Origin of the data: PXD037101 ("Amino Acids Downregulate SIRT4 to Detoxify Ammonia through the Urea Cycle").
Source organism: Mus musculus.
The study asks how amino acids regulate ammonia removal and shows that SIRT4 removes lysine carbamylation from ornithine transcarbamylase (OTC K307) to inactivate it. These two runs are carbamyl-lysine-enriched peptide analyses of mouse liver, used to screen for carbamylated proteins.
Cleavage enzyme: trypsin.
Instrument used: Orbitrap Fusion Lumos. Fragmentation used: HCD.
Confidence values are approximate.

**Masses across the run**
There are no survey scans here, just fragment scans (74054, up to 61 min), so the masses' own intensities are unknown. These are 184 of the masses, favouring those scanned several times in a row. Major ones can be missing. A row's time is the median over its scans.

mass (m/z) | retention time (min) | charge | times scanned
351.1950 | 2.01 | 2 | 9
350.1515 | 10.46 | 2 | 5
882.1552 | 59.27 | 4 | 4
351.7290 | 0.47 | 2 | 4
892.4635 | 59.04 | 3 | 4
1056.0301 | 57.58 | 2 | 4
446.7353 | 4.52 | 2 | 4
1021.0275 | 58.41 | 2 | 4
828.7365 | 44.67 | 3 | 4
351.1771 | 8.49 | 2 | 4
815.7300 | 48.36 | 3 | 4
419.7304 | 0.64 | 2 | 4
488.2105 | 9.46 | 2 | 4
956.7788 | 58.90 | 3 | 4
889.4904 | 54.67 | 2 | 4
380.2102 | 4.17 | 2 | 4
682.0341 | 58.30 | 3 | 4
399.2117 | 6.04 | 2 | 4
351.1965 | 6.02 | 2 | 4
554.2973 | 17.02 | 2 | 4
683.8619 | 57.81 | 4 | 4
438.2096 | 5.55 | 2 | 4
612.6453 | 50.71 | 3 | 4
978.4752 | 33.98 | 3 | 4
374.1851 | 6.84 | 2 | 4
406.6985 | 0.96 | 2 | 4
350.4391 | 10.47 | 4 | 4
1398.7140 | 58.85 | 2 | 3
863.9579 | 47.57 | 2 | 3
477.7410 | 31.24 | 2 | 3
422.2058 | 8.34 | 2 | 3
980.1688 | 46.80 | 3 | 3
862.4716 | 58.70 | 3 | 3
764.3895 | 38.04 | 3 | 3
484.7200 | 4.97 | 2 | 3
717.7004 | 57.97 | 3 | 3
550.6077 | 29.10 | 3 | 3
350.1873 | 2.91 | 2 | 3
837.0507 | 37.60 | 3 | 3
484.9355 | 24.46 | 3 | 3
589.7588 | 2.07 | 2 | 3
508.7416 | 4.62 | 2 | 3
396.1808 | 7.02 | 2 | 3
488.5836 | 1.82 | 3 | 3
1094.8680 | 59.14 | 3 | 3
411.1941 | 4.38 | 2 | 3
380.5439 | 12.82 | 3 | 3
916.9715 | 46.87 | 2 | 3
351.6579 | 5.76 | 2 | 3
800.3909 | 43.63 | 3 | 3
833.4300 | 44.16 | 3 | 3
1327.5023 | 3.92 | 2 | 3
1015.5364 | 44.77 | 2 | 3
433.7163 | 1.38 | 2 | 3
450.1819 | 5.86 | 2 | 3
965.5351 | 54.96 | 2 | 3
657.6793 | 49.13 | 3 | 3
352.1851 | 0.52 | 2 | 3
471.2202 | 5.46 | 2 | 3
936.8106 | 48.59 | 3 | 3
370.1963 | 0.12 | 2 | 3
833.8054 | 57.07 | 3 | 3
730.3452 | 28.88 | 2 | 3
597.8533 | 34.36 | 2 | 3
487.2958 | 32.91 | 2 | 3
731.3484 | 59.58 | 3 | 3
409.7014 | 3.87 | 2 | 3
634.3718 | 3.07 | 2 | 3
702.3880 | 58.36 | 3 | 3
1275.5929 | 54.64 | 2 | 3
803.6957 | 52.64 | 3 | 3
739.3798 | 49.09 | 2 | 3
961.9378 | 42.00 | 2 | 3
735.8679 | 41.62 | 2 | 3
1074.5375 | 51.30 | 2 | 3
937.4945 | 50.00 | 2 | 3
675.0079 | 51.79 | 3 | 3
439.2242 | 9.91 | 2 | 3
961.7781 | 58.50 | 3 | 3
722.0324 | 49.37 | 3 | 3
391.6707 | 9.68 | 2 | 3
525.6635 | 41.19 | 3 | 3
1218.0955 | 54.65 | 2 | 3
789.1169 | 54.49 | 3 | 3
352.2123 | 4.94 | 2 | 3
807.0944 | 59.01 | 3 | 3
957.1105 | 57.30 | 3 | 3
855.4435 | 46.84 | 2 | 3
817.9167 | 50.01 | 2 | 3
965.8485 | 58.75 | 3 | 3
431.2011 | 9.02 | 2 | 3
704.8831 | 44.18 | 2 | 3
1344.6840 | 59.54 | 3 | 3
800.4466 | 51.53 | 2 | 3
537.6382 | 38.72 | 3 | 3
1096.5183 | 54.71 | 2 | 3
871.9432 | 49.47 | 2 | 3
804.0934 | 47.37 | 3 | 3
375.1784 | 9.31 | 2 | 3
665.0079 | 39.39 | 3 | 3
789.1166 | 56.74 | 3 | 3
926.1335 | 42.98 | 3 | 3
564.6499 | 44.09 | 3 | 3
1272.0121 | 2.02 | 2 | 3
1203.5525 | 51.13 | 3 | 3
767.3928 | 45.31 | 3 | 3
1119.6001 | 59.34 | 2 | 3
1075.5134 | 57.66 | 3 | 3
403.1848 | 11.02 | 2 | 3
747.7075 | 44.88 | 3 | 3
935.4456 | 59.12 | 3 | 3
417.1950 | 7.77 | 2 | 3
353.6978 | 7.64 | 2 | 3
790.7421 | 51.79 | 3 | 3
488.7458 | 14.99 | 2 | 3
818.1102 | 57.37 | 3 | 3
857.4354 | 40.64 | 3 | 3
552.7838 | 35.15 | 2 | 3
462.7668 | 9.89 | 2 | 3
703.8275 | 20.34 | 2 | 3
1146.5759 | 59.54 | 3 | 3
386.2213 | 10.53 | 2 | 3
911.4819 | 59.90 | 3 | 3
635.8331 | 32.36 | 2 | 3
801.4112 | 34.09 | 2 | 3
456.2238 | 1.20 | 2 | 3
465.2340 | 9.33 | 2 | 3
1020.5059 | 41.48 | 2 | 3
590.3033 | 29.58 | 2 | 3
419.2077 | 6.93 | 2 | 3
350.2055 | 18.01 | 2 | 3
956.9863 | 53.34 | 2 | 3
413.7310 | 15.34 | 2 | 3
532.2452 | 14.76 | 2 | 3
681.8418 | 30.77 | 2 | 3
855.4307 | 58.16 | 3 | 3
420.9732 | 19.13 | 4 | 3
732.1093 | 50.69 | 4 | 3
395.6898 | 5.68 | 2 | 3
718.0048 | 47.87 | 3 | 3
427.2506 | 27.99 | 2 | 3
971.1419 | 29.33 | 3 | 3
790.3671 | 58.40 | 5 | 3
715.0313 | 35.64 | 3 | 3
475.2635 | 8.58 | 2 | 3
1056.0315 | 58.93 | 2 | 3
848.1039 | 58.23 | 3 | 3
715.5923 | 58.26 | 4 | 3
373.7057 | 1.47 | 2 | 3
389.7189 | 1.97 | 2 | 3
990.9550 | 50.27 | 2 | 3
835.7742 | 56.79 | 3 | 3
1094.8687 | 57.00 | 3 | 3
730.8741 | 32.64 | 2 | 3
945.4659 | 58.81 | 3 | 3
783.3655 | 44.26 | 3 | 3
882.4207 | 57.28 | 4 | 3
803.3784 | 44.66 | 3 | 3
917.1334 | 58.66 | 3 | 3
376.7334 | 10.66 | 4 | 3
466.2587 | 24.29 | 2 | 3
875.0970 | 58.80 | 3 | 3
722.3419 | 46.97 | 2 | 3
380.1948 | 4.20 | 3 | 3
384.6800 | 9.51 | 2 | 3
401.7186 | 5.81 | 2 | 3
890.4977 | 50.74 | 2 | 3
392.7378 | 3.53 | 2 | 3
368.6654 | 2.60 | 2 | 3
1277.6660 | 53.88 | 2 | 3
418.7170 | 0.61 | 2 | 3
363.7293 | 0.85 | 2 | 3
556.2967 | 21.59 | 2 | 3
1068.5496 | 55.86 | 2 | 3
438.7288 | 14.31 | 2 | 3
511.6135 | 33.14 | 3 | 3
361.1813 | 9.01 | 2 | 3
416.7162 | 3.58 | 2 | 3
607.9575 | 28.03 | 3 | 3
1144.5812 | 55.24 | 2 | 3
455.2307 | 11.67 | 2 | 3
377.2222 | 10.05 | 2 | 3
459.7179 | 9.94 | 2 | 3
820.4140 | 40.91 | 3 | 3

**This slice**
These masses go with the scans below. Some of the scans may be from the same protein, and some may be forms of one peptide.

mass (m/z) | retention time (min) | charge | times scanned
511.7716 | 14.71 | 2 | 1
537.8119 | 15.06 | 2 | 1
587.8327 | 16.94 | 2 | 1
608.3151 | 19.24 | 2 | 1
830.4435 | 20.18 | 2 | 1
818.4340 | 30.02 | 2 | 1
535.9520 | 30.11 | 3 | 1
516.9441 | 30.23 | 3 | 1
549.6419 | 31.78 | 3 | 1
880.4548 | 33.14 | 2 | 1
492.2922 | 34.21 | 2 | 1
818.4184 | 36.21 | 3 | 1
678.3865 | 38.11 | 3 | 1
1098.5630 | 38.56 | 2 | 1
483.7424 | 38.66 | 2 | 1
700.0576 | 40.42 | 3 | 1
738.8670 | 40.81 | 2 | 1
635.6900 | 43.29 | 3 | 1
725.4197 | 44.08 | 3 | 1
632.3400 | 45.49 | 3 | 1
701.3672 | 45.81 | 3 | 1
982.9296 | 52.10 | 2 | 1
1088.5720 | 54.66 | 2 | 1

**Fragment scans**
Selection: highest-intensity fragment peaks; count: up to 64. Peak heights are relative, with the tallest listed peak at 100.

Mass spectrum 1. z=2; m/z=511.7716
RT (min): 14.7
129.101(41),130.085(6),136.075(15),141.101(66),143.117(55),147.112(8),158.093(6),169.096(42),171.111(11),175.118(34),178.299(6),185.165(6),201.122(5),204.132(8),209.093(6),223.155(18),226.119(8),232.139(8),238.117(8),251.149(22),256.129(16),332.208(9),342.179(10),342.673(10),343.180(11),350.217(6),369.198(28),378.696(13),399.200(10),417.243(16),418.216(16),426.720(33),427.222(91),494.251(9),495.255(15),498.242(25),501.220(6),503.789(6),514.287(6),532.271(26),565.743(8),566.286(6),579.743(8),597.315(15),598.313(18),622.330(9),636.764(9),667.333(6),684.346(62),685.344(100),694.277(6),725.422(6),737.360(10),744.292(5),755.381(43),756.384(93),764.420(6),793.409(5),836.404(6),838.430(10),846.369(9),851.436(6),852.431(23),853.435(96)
Candidates, best first:
1. AVPASVEHGR (confidence 0.99)
From: 3 beta-hydroxysteroid dehydrogenase type 7 (Hsd3b7, Q9EQC1)
Annotation:
143.117,a2
158.093,y1-NH3
171.111,b2
175.118,y1
232.139,y2
238.117,int. PAS-H2O
256.129,int. PAS
342.673,y6++
369.198,y3
426.720,y8++
498.242,y4
597.315,y5
684.346,y6
737.360,y7-H2O
755.381,y7
852.431,y8

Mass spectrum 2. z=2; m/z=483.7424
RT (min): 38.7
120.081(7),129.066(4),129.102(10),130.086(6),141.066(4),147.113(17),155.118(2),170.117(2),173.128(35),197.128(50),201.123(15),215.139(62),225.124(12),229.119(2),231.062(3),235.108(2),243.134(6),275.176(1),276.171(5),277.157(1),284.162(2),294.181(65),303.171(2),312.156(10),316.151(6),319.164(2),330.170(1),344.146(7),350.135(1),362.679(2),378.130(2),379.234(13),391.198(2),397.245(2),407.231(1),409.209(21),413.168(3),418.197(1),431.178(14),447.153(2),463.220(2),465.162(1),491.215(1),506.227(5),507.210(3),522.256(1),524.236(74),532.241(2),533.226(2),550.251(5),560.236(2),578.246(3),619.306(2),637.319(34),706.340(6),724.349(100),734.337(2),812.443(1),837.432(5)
Candidates, best first:
1. ELSLDDFK (confidence 0.99)
From: Thioredoxin-dependent peroxide reductase, mitochondrial (Prdx3, P20108)
Annotation:
120.081,imm(F)
129.102,y1-H2O
130.086,y1-NH3
147.113,y1
173.128,int. LS-CO
201.123,int. LS
215.139,a2
225.124,b2-H2O
229.119,int. LD
231.062,int. DD
243.134,b2
276.171,y2-H2O
277.157,y2-NH3
294.181,y2
312.156,b3-H2O
316.151,int. SLD
319.164,y5++
330.170,b3
344.146,int. LDD
362.679,y6++
378.130,int. DDF
391.198,y3-H2O
409.209,y3
431.178,int. SLDD
491.215,int. LDDF
506.227,y4-H2O
507.210,y4-NH3
524.236,y4
619.306,y5-H2O
637.319,y5
706.340,y6-H2O
724.349,y6
837.432,y7

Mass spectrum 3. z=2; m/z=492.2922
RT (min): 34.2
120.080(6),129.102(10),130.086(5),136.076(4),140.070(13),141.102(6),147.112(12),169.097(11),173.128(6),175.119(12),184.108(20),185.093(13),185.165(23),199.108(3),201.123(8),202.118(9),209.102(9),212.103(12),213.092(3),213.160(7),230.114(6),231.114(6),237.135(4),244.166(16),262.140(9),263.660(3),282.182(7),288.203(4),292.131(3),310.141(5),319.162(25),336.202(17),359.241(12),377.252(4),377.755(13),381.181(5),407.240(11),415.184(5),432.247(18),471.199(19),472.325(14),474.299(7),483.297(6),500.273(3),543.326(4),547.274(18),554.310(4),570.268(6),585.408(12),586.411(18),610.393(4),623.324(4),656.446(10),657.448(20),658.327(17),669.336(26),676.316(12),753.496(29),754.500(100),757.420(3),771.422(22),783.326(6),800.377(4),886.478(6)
Candidates, best first:
1. VILGDELPK (confidence 0.90)
From: Proteasome subunit beta type-9 (Psmb9, P28076)
Annotation:
129.102,y1-H2O
130.086,y1-NH3
147.112,y1
185.165,a2
213.160,b2
244.166,y2
771.422,y7
Another precursor seems to contribute: VVHAFDMEDLGDK, charge 3, m/z 492.57; its peaks: y2 262.140, y3 319.162, b3 336.202, b4 407.240, y4 432.247, y5 547.274, b5 554.310, b6 669.336, y6 676.316, b7 800.377

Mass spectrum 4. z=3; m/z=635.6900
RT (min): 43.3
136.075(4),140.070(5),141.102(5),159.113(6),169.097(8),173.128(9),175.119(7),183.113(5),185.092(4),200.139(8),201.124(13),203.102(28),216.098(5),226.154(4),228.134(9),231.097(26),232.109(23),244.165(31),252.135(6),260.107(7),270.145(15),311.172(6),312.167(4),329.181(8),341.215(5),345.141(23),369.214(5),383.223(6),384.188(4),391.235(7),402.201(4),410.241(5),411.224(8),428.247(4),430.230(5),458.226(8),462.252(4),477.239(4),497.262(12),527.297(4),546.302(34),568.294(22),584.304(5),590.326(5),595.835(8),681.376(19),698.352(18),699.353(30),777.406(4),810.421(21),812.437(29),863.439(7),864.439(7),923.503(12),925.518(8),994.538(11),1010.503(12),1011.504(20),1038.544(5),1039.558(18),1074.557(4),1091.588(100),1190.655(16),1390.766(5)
Candidates, best first:
1. ISSVQSIVPALEIANAHR (confidence 0.99)
From: 60 kDa heat shock protein, mitochondrial (Hspd1, P63038)
Annotation:
141.102,int. PA-CO
169.097,int. PA
173.128,a2
175.119,y1
183.113,b2-H2O
200.139,int. VQ-CO
201.124,b2
216.098,int. QS
228.134,int. VQ
270.145,b3-H2O
311.172,int. QSI-H2O
329.181,int. QSI
369.214,b4-H2O
411.224,int. PALE
428.247,int. VQSI
462.252,y8++
497.262,y4
546.302,y10++
568.294,y5
584.304,b6-H2O
595.835,y11++
681.376,y6
810.421,y7
923.503,y8
994.538,y9
1074.557,y10-NH3
1091.588,y10
1190.655,y11
1390.766,y13
Another precursor seems to contribute: TENLLGSYFPK, charge 2, m/z 634.83; its peaks: b2 231.097, y2 244.165, b3 345.141, y3 391.235, b4 458.226, y6 698.352

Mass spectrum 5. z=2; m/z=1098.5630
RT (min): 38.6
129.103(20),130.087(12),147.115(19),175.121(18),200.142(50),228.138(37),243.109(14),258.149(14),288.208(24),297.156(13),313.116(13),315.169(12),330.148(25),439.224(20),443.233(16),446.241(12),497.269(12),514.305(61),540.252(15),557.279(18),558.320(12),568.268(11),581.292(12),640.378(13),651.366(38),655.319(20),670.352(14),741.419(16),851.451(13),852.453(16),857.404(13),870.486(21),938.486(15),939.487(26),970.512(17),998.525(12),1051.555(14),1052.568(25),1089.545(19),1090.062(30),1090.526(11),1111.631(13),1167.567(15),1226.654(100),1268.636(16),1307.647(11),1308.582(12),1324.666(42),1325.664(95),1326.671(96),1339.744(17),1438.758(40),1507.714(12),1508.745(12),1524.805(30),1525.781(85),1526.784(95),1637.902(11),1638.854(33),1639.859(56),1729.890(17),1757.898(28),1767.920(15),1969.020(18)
Candidates, best first:
1. RIQEITEQLDITTSEYEK (confidence 0.90)
From: 60 kDa heat shock protein, mitochondrial (Hspd1, P63038)
Annotation:
129.103,y1-H2O
130.087,y1-NH3
147.115,y1
258.149,y2-H2O
439.224,y3
568.268,y4
640.378,b5
655.319,y11-NH3++
670.352,b11++
741.419,b6
852.453,b7-H2O
857.404,y7
870.486,b7
998.525,b8
1089.545,prec-H2O++
1090.062,prec-NH3++
1111.631,b9
1226.654,b10
1326.671,y11
1339.744,b11
1524.805,b13-NH3
1757.898,b15

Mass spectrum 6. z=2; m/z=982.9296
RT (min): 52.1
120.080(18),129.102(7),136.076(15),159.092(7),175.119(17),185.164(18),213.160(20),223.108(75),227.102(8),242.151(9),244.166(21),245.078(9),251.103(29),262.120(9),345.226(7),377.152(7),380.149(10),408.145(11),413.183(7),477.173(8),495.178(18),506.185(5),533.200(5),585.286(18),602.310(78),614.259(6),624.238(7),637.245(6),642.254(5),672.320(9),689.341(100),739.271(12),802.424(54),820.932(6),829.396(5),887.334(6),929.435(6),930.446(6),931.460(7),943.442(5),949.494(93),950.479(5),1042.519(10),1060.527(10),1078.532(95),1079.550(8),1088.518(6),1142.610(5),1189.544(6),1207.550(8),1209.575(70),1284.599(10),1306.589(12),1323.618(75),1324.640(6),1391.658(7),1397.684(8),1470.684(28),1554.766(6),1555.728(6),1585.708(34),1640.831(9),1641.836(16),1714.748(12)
Candidates, best first:
1. SYEDFNMEFLSPC(cam)GLR (confidence 0.99)
From: 3 beta-hydroxysteroid dehydrogenase type 7 (Hsd3b7, Q9EQC1)
Annotation:
120.080,imm(F)
136.076,imm(Y)
175.119,y1
223.108,a2
245.078,int. ED
251.103,b2
262.120,int. FN
345.226,y3
380.149,b3
495.178,b4
506.185,int. EDFN
585.286,y5-NH3
602.310,y5
624.238,b5-H2O
672.320,y6-NH3
689.341,y6
802.424,y7
887.334,b7
949.494,y8
1060.527,y9-H2O
1078.532,y9
1209.575,y10
1306.589,y11-NH3
1323.618,y11
1470.684,y12
1585.708,y13
1714.748,y14

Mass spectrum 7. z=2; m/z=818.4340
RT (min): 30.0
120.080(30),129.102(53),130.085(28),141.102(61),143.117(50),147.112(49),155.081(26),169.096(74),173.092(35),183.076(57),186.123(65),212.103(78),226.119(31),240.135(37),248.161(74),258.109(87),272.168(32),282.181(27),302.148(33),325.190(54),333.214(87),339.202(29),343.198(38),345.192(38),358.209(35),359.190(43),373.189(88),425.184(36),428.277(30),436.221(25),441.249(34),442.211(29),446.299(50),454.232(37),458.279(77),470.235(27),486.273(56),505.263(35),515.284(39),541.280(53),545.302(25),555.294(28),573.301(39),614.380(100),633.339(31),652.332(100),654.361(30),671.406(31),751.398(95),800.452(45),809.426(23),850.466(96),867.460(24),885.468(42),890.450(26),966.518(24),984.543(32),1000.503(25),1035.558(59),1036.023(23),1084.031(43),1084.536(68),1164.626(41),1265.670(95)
Candidates, best first:
1. EAGITEK(cam)VVFEQTK (confidence 0.75)
2. none of these (confidence 0.25)
From: Triosephosphate isomerase (Tpi1, P17751), if the peptide is right
Annotation:
120.080,imm(F)
129.102,y1-H2O
130.085,y1-NH3
147.112,y1
173.092,a2
183.076,b2-H2O
248.161,y2
258.109,b3
343.198,int. AGIT
358.209,y3-H2O
359.190,y3-NH3
454.232,b5-H2O
505.263,y4
515.284,int. TEK(cam)V
633.339,y10++
652.332,y5
751.398,y6
809.426,prec-H2O++
850.466,y7
867.460,b8-H2O
885.468,b8
966.518,b9-H2O
984.543,b9
1164.626,y9
1265.670,y10

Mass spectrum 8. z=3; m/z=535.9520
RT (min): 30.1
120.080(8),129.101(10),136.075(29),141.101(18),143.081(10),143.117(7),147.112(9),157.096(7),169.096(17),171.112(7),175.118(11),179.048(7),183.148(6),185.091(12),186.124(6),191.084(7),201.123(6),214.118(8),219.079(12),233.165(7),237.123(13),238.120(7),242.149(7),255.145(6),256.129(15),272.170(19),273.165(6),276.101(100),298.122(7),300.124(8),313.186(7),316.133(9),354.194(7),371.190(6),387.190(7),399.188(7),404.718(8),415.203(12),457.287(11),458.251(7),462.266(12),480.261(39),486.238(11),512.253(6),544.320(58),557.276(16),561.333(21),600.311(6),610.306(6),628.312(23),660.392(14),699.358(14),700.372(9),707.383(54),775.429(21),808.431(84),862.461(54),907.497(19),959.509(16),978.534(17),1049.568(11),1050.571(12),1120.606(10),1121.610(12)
Candidates, best first:
1. APSMVAAAVTYSK(cam)PR (confidence 0.90)
From: ATP synthase F(0) complex subunit g, mitochondrial (Atp5mg, Q9CPQ8)
Annotation:
136.075,imm(Y)
141.101,a2
143.081,int. AA
143.117,int. VA-CO
157.096,int. PS-CO
169.096,b2
171.112,int. VA
175.118,y1
185.091,int. PS
191.084,int. SM-CO
201.123,int. VT
214.118,int. AAA
219.079,int. SM
238.120,b3-H2O
242.149,int. VAA
255.145,y2-NH3
256.129,b3
272.170,y2
298.122,int. PSM-H2O
313.186,int. VAAA
316.133,int. PSM
354.194,y5++
404.718,y6++
415.203,int. PSMV
457.287,y3
486.238,b5
544.320,y4
557.276,b6
610.306,b7-H2O
628.312,b7
699.358,b8
707.383,y5
808.431,y6
907.497,y7
978.534,y8
1049.568,y9
1050.571,y9 isotope
1120.606,y10
1121.610,y10 isotope

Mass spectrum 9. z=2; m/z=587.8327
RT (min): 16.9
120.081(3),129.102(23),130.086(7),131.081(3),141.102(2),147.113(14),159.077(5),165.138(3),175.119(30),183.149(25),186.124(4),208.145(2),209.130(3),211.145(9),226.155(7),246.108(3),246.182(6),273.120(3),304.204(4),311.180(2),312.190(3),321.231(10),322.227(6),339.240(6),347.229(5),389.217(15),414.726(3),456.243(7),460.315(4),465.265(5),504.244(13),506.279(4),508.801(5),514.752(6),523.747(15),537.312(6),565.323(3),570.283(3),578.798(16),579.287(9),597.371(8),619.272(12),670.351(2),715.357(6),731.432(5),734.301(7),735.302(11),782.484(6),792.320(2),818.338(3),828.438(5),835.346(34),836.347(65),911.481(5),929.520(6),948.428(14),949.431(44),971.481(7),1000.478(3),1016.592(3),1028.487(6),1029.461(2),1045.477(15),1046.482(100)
Candidates, best first:
1. TGSFK(cam)HLTVK (confidence 0.90)
From: ATP synthase F(0) complex subunit g, mitochondrial (Atp5mg, Q9CPQ8)
Annotation:
120.081,imm(F)
129.102,y1-H2O
130.086,y1-NH3
131.081,a2
147.113,y1
159.077,b2
246.108,b3
246.182,y2
347.229,y3
414.726,b7++
456.243,b8-H2O++
460.315,y4
508.801,y8++
537.312,y9++
597.371,y5
715.357,b6
782.484,y6
828.438,b7
911.481,b8-H2O
1016.592,y8

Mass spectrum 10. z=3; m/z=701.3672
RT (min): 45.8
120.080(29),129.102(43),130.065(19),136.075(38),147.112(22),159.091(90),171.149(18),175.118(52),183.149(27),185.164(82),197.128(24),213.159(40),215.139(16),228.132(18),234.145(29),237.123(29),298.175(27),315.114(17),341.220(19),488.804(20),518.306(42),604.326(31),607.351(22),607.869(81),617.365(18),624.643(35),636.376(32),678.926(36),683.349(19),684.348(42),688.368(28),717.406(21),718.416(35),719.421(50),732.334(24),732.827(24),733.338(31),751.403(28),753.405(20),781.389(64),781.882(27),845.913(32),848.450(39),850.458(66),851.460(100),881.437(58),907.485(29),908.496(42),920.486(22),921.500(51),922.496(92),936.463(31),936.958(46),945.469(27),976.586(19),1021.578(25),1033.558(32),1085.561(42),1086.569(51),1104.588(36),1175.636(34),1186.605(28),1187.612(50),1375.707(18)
Candidates, best first:
1. IVQAEGEAEAAK(cam)MLGEALSK (confidence 0.90)
From: Prohibitin-2 (Phb2, O35129)
Annotation:
129.102,y1-H2O
147.112,y1
185.164,a2
213.159,b2
234.145,y2
341.220,b3
604.326,y6
684.348,b13-H2O++
688.368,y13++
717.406,y7
781.389,y15++
845.913,y16++
848.450,y8
881.437,y17++
936.463,y18-H2O++
936.958,y18-NH3++
945.469,y18++
1033.558,y9
1104.588,y10
1175.636,y11
1375.707,y13

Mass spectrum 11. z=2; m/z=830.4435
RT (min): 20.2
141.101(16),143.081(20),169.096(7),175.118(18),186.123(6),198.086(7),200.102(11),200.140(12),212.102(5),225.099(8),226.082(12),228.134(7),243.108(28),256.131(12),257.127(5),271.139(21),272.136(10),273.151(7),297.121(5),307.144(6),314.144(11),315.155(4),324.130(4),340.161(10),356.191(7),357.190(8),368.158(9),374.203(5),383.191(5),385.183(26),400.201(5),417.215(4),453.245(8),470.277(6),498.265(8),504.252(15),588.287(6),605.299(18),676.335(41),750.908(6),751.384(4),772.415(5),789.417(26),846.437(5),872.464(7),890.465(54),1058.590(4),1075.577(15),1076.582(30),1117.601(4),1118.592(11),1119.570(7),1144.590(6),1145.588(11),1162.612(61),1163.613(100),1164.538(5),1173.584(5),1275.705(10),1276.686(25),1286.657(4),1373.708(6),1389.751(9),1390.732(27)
Candidates, best first:
1. AAQNISK(cam)TIATSQNR (confidence 0.90)
From: Prohibitin-2 (Phb2, O35129)
Annotation:
143.081,b2
175.118,y1
200.102,int. AQ
200.140,int. NI-CO
228.134,int. NI
243.108,int. QN
271.139,b3
272.136,y2-NH3
314.144,int. AQN
356.191,int. QNI
368.158,b4-NH3
374.203,int. SK(cam)T
385.183,b4
417.215,y3
498.265,b5
504.252,y4
605.299,y5
676.335,y6
789.417,y7
872.464,y8-H2O
890.465,y8
1075.577,y9
1144.590,y10-H2O
1145.588,y10-NH3
1162.612,y10
1275.705,y11
1389.751,y12

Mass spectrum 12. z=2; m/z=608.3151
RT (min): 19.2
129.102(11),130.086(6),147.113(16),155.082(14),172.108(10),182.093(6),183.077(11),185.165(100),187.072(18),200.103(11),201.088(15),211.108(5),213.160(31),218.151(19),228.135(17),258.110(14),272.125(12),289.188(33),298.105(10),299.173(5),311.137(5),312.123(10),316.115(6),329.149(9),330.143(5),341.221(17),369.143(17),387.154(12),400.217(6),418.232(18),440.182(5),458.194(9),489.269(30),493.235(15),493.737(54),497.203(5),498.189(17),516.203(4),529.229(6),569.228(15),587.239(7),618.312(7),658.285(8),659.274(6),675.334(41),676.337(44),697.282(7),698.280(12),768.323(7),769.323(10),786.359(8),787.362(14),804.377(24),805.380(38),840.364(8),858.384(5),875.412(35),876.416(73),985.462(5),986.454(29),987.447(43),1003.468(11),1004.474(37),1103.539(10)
Relative to scan 10, the neutral mass is about 886.46 Da lighter. The peaks in common include scan 10's b2, b3 and y1.
Candidates, best first:
1. IVQAEGEAEAAK (confidence 0.99)
From: Prohibitin-2 (Phb2, O35129)
Annotation:
129.102,y1-H2O
130.086,y1-NH3
147.113,y1
172.108,int. QA-CO
183.077,int. AE-H2O
185.165,a2
187.072,int. EG
200.103,int. QA
201.088,int. AE
213.160,b2
218.151,y2
228.135,int. VQ
258.110,int. AEG
272.125,int. AEA
289.188,y3
298.105,int. EGE-H2O
299.173,int. VQA
311.137,int. QAE-H2O
316.115,int. EGE
329.149,int. QAE
341.221,b3
387.154,int. AEGE
400.217,y4-H2O
418.232,y4
489.269,y5
493.235,y10-H2O++
618.312,y6
675.334,y7
786.359,y8-H2O
804.377,y8
858.384,y9-NH3
875.412,y9
985.462,y10-H2O
986.454,y10-NH3
1003.468,y10

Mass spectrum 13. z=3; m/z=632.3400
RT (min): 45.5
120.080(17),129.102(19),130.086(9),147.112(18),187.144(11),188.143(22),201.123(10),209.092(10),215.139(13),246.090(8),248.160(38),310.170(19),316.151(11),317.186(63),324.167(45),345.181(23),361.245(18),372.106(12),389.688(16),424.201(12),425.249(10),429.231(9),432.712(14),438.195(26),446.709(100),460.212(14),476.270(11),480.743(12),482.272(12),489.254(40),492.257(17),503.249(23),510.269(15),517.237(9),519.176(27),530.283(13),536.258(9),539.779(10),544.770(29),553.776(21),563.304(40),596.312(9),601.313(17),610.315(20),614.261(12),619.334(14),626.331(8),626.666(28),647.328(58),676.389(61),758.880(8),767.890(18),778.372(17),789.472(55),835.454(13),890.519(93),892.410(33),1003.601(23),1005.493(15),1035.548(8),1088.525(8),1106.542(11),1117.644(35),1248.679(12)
Candidates, best first:
1. KN(-nh3)GGLGHMNITLLSDITK (confidence 0.75)
2. none of these (confidence 0.25)
From: Thioredoxin-dependent peroxide reductase, mitochondrial (Prdx3, P20108), if the peptide is right
Annotation:
129.102,y1-H2O
130.086,y1-NH3
147.112,y1
187.144,int. IT-CO
201.123,int. LS
209.092,b2-NH3
215.139,int. IT
246.090,int. MN
248.160,y2
316.151,int. LSD
324.167,b7++
361.245,y3
389.688,b8++
429.231,int. LLSD
438.195,b9-NH3++
446.709,b9++
476.270,y4
482.272,a6
492.257,b6-H2O
503.249,b10++
510.269,b6
544.770,b11-H2O++
553.776,b11++
563.304,y5
601.313,b12-H2O++
610.315,b12++
619.334,a7
626.331,prec-H2O+++
626.666,prec-NH3+++
647.328,b7
676.389,y6
758.880,b15-H2O++
767.890,b15++
778.372,b8
789.472,y7
835.454,y16++
890.519,y8
892.410,b9
1003.601,y9
1005.493,b10
1088.525,b11-H2O
1106.542,b11
1117.644,y10
1248.679,y11

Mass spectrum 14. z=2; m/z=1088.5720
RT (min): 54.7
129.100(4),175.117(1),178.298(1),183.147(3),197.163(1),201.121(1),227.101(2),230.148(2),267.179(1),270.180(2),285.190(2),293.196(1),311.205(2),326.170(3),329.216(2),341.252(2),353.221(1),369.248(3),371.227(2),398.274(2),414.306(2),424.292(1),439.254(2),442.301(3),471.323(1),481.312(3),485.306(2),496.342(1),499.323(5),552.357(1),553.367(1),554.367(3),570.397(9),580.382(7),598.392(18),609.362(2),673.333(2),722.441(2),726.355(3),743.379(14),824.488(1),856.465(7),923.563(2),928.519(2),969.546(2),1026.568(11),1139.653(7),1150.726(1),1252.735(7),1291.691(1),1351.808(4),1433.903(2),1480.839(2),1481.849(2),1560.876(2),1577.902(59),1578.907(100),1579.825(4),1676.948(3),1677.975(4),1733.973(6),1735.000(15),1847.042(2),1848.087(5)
Candidates, best first:
1. DWSK(cam)VVLAYEPVWAIGTGK (confidence 0.35)
2. SLLVPDLRQGHGC(cam)LGNQRR (confidence 0.05)
3. none of these (confidence 0.60)
From: Triosephosphate isomerase (Tpi1, P17751), if the peptide is right
Annotation for the leading candidate:
673.333,b5
928.519,y9
1291.691,y12

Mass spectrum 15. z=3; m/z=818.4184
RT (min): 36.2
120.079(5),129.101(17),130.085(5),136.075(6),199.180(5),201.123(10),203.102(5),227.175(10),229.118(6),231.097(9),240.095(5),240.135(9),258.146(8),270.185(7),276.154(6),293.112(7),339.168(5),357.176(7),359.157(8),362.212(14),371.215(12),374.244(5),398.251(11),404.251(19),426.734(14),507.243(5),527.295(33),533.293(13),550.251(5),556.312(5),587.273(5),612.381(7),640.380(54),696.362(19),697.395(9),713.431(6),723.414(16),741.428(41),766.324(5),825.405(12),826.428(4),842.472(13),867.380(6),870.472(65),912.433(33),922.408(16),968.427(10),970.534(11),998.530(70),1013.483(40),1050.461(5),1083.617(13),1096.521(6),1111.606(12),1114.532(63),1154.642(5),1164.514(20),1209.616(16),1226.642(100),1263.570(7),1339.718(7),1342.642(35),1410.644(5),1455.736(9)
Compared with scan 5, the neutral mass is about 257.12 Da heavier. Shared peaks include that scan's b5, b6, b7, b8, b9, b10 and b11. Shifted by that mass: that scan's y3 to 696.362 (y5 here), y4 to 825.405 (y6 here), y7 to 1114.532 (y9 here).
Candidates, best first:
1. RIQEITEQLDITTSEYEKEK (confidence 0.99)
From: 60 kDa heat shock protein, mitochondrial (Hspd1, P63038)
Annotation:
129.101,y1-H2O
130.085,y1-NH3
136.075,imm(Y)
201.123,int. LD-CO
203.102,int. TT
229.118,int. LD
231.097,int. TE
258.146,y2-H2O
276.154,y2
293.112,int. EY
357.176,int. QLD
359.157,int. TEQ
362.212,b6-H2O++
371.215,b6++
398.251,b3
404.251,y3
426.734,b7-H2O++
507.243,y8++
527.295,b4
533.293,y4
550.251,int. EYEK
556.312,b9++
612.381,a5
640.380,b5
696.362,y5
713.431,a6
723.414,b6-H2O
741.428,b6
825.405,y6
842.472,a7
870.472,b7
912.433,y7
970.534,a8
998.530,b8
1013.483,y8
1083.617,a9
1096.521,y9-H2O
1111.606,b9
1114.532,y9
1209.616,b10-NH3
1226.642,b10
1339.718,b11
1342.642,y11
1455.736,y12

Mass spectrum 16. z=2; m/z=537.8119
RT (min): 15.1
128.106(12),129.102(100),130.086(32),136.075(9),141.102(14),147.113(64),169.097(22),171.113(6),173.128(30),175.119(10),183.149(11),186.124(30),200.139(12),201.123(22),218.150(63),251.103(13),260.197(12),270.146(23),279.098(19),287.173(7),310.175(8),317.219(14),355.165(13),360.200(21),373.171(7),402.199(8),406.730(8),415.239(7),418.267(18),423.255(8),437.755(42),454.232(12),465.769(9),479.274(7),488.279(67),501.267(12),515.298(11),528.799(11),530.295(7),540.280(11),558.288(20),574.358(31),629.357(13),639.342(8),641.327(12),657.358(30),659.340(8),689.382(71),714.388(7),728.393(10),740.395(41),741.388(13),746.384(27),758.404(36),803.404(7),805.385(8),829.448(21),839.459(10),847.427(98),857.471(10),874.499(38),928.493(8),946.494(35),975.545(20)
Candidates, best first:
1. VTK(cam)DGVTVAK (confidence 0.75)
2. none of these (confidence 0.25)
From: 60 kDa heat shock protein, mitochondrial (Hspd1, P63038), if the peptide is right
Annotation:
129.102,y1-H2O
130.086,y1-NH3
147.113,y1
171.113,int. VA
173.128,a2
200.139,y2-H2O
201.123,b2
218.150,y2
287.173,int. TK(cam)
317.219,y3
373.171,int. DGVT
402.199,int. TK(cam)D
418.267,y4
437.755,y8++
479.274,y9-H2O++
488.279,y9++
501.267,b4
530.295,a5
540.280,b5-H2O
558.288,b5
574.358,y6
629.357,a6
639.342,b6-H2O
657.358,b6
689.382,y7
740.395,b7-H2O
758.404,b7
839.459,b8-H2O
857.471,b8
874.499,y8
975.545,y9

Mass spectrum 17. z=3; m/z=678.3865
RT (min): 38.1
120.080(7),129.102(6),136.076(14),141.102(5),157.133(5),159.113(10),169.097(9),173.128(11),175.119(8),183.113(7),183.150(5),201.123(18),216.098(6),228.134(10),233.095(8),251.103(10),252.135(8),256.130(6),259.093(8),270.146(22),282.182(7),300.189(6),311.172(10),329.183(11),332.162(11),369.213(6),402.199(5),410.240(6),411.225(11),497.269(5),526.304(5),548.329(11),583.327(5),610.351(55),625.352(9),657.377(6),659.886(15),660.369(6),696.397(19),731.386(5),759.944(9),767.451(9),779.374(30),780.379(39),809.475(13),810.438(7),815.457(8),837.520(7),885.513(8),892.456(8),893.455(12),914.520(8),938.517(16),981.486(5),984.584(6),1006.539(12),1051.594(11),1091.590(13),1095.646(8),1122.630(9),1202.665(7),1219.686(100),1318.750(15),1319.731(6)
Against scan 4, this peptide measures about 128.09 Da heavier. The peaks in common include that scan's b2. Shifted by that mass: that scan's y4 to 625.352 (y5 here), y5 to 696.397 (y6 here), y6 to 809.475 (y7 here), y7 to 938.517 (y8 here), y8 to 1051.594 (y9 here).
Candidates, best first:
1. ISSVQSIVPALEIANAHRK (confidence 0.99)
From: 60 kDa heat shock protein, mitochondrial (Hspd1, P63038)
Annotation:
129.102,y1-H2O
141.102,int. PA-CO
169.097,int. PA
173.128,a2
183.113,b2-H2O
201.123,b2
216.098,int. QS
228.134,int. VQ
270.146,b3-H2O
282.182,int. PAL
311.172,int. QSI-H2O
329.183,int. QSI
369.213,b4-H2O
402.199,int. SSVQ
411.225,int. PALE
497.269,b5-H2O
526.304,y9++
610.351,y11++
625.352,y5
659.886,y12++
696.397,y6
759.944,y14++
809.475,y7
815.457,y15-NH3++
938.517,y8
1051.594,y9
1095.646,b11
1122.630,y10
1202.665,y11-NH3
1219.686,y11
1318.750,y12
1319.731,b13-H2O

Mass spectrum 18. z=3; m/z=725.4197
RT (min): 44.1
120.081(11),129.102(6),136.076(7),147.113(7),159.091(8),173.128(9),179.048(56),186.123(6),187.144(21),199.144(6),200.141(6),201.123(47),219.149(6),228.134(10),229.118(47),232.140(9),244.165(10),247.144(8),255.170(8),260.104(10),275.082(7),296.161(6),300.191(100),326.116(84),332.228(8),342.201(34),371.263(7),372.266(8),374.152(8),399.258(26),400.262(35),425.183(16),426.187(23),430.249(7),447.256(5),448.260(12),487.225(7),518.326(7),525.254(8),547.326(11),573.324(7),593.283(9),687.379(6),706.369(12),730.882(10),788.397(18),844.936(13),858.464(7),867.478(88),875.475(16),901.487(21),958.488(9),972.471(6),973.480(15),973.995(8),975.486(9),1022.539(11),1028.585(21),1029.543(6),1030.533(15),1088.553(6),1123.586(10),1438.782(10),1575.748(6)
Candidates, best first:
1. VELVPPTPAEIPTAIQSVK(cam)K (confidence 0.40)
2. none of these (confidence 0.60)
From: ATP synthase F(0) complex subunit g, mitochondrial (Atp5mg, Q9CPQ8), if the peptide is right
Annotation:
129.102,y1-H2O
147.113,y1
201.123,a2
229.118,b2
296.161,int. PPT
332.228,y2
342.201,b3
518.326,y4
867.478,y16++

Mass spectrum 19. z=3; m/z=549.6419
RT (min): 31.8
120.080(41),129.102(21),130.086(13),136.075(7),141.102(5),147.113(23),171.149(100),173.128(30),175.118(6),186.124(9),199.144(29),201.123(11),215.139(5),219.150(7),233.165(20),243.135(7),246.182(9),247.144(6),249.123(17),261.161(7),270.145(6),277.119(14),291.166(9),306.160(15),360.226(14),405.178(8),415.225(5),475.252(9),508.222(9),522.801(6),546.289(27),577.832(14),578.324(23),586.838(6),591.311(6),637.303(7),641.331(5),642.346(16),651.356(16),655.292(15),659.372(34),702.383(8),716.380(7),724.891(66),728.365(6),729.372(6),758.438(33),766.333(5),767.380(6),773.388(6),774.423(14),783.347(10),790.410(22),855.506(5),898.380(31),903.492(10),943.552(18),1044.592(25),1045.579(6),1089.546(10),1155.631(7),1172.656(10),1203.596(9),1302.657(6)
Candidates, best first:
1. VVFEQTK(cam)VIADNVK (confidence 0.90)
From: Triosephosphate isomerase (Tpi1, P17751)
Annotation:
120.080,imm(F)
129.102,y1-H2O
130.086,y1-NH3
147.113,y1
171.149,a2
199.144,b2
219.150,int. VF-CO
246.182,y2
247.144,int. VF
249.123,int. FE-CO
277.119,int. FE
360.226,y3
405.178,int. FEQ
475.252,b4
522.801,y9++
546.289,y5
577.832,b10-H2O++
578.324,b10-NH3++
586.838,b10++
642.346,y6-NH3
651.356,y11++
659.372,y6
716.380,y12-NH3++
724.891,y12++
758.438,y7
774.423,y13++
943.552,y8
1044.592,y9
1155.631,b10-NH3
1172.656,b10

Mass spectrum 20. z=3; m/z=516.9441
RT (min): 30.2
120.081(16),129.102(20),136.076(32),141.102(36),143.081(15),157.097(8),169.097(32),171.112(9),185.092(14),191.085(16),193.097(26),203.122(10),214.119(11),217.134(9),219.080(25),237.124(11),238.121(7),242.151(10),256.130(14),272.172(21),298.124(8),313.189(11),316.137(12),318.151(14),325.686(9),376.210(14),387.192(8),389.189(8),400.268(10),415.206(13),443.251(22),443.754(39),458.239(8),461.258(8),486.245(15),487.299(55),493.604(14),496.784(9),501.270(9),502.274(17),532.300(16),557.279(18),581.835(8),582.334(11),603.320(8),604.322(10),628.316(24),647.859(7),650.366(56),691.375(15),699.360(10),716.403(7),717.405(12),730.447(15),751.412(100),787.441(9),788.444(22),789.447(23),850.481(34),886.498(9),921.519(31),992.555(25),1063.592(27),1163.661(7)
Compared with scan 8, this peptide measures about 57.02 Da lighter. The peaks in common include scan 8's b2, b3, b5, b6, b7, b8 and y2. Moved by the same mass, divided by the ion's charge: scan 8's y3 to 400.268, y4 to 487.299, y5 to 650.366, y5++ to 325.686, y6 to 751.412.
Candidates, best first:
1. APSMVAAAVTYSKPR (confidence 0.99)
From: ATP synthase F(0) complex subunit g, mitochondrial (Atp5mg, Q9CPQ8)
Annotation:
136.076,imm(Y)
141.102,a2
143.081,int. AA
157.097,int. PS-CO
169.097,b2
171.112,int. VA
185.092,int. PS
191.085,int. SM-CO
214.119,int. AAA
219.080,int. SM
238.121,b3-H2O
242.151,int. VAA
256.130,b3
272.172,y2
313.189,int. SKP
318.151,int. SMV
325.686,y5++
376.210,y6++
389.189,int. SMVA
400.268,y3
415.206,int. PSMV
461.258,y8++
486.245,b5
487.299,y4
496.784,y9++
532.300,y10++
557.279,b6
581.835,y11++
582.334,y11++ isotope
628.316,b7
650.366,y5
699.360,b8
751.412,y6
850.481,y7
921.519,y8
992.555,y9
1063.592,y10

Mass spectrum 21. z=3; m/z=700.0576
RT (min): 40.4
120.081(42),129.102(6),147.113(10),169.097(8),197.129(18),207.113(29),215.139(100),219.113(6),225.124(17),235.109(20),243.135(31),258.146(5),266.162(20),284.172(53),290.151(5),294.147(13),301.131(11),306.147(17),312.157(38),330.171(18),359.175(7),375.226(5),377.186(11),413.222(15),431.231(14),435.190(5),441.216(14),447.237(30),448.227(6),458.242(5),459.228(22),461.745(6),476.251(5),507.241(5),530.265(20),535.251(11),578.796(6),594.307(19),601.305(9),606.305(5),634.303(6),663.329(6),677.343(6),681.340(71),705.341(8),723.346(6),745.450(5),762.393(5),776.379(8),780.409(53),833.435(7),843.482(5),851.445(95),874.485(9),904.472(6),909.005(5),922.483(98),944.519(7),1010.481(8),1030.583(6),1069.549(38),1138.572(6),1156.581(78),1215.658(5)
Candidates, best first:
1. IPAMTIAK(cam)NAGVEGSLIVEK (confidence 0.35)
2. none of these (confidence 0.65)
From: 60 kDa heat shock protein, mitochondrial (Hspd1, P63038), if the peptide is right
Annotation:
129.102,y1-H2O
147.113,y1
258.146,y2-H2O
375.226,y3
413.222,b4
745.450,y7
843.482,y16++
874.485,y8
909.005,y17++
944.519,y18++
1030.583,y10
1215.658,y12

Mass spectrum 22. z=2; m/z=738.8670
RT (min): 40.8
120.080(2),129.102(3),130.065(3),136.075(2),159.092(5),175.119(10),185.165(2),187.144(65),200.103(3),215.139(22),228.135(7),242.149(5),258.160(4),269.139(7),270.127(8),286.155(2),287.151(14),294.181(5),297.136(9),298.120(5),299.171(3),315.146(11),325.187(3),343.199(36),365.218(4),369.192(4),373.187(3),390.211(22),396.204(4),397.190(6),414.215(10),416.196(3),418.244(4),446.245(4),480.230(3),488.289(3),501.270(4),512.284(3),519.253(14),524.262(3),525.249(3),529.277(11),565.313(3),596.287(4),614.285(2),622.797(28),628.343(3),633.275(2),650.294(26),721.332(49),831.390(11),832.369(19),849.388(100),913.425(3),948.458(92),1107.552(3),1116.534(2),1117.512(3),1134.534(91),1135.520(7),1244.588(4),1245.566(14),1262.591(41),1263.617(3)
Candidates, best first:
1. TIQWVQAMEGSAR (confidence 0.99)
From: 3 beta-hydroxysteroid dehydrogenase type 7 (Hsd3b7, Q9EQC1)
Annotation:
159.092,imm(W)
175.119,y1
187.144,a2
200.103,int. QA
215.139,b2
228.135,int. VQ
242.149,int. IQ
258.160,int. WV-CO
286.155,int. WV
287.151,int. QW-CO
299.171,int. VQA
315.146,int. QW
325.187,b3-H2O
343.199,b3
373.187,y4-NH3
390.211,y4
414.215,int. QWV
416.196,y8-H2O++
519.253,y5
529.277,b4
622.797,y11-H2O++
628.343,b5
633.275,y6-NH3
650.294,y6
721.332,y7
832.369,y8-NH3
849.388,y8
948.458,y9
1116.534,y10-H2O
1117.512,y10-NH3
1134.534,y10
1244.588,y11-H2O
1245.566,y11-NH3
1262.591,y11

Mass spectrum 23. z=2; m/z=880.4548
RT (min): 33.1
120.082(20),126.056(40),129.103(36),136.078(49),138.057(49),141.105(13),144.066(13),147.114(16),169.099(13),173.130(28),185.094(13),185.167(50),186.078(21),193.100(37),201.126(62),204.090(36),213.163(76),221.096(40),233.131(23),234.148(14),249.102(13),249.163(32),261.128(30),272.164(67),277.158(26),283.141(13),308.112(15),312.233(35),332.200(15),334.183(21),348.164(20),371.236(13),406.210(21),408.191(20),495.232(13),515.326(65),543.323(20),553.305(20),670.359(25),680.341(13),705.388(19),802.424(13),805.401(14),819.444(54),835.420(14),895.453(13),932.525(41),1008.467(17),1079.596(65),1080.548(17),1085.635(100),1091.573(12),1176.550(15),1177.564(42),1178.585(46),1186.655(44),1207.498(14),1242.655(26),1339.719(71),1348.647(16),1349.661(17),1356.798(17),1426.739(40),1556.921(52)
Candidates, best first:
1. GYISPYFINTSK(cam)GQK (confidence 0.70)
2. none of these (confidence 0.30)
From: 60 kDa heat shock protein, mitochondrial (Hspd1, P63038), if the peptide is right
Annotation:
120.082,imm(F)
129.103,y1-H2O
136.078,imm(Y)
147.114,y1
193.100,a2
221.096,b2
332.200,y3
334.183,b3
495.232,int. SPYF
670.359,y11++
705.388,y6
802.424,y7-NH3
819.444,y7
932.525,y8
1079.596,y9
1242.655,y10
1339.719,y11
1426.739,y12

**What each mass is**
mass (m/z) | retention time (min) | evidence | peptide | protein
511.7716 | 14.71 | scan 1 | AVPASVEHGR | Hsd3b7
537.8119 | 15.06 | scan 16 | VTK(cam)DGVTVAK (uncertain) | Hspd1, if the peptide is right
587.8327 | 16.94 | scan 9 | TGSFK(cam)HLTVK | Atp5mg
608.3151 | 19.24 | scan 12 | IVQAEGEAEAAK | Phb2
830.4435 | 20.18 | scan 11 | AAQNISK(cam)TIATSQNR | Phb2
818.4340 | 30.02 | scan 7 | EAGITEK(cam)VVFEQTK (uncertain) | Tpi1, if the peptide is right
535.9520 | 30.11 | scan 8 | APSMVAAAVTYSK(cam)PR | Atp5mg
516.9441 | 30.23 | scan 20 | APSMVAAAVTYSKPR | Atp5mg
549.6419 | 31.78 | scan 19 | VVFEQTK(cam)VIADNVK | Tpi1
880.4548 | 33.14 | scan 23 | GYISPYFINTSK(cam)GQK (uncertain) | Hspd1, if the peptide is right
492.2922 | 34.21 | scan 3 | VILGDELPK | Psmb9
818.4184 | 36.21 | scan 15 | RIQEITEQLDITTSEYEKEK | Hspd1
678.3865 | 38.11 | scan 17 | ISSVQSIVPALEIANAHRK | Hspd1
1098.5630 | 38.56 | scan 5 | RIQEITEQLDITTSEYEK | Hspd1
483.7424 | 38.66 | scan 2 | ELSLDDFK | Prdx3
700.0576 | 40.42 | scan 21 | IPAMTIAK(cam)NAGVEGSLIVEK (only a guess) | Hspd1, if the peptide is right
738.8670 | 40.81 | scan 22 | TIQWVQAMEGSAR | Hsd3b7
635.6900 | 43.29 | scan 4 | ISSVQSIVPALEIANAHR | Hspd1
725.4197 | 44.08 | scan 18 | VELVPPTPAEIPTAIQSVK(cam)K (only a guess) | Atp5mg, if the peptide is right
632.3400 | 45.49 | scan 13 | KN(-nh3)GGLGHMNITLLSDITK (uncertain) | Prdx3, if the peptide is right
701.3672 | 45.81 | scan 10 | IVQAEGEAEAAK(cam)MLGEALSK | Phb2
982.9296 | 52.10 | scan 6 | SYEDFNMEFLSPC(cam)GLR | Hsd3b7
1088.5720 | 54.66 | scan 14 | DWSK(cam)VVLAYEPVWAIGTGK (only a guess) | Tpi1, if the peptide is right

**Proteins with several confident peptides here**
- Scans 1, 6 and 22: 3 peptides of 3 beta-hydroxysteroid dehydrogenase type 7 (Hsd3b7, Q9EQC1). These scans cover residues 219-228, 267-282 and 357-369 of its 369 residues.
- Scans 4, 5, 15 and 17: 4 peptides of 60 kDa heat shock protein, mitochondrial (Hspd1, P63038). These scans cover residues 251-269 and 370-389 of its 573 residues. Scans 16, 21 and 23 may belong here too.
- Scans 8, 9 and 20: 2 peptides of ATP synthase F(0) complex subunit g, mitochondrial (Atp5mg, Q9CPQ8). These scans cover residues 12-26 and 62-71 of its 103 residues. Scan 18 may belong here too.
- Scans 10, 11 and 12: 3 peptides of Prohibitin-2 (Phb2, O35129). These scans cover residues 225-244 and 256-270 of its 299 residues.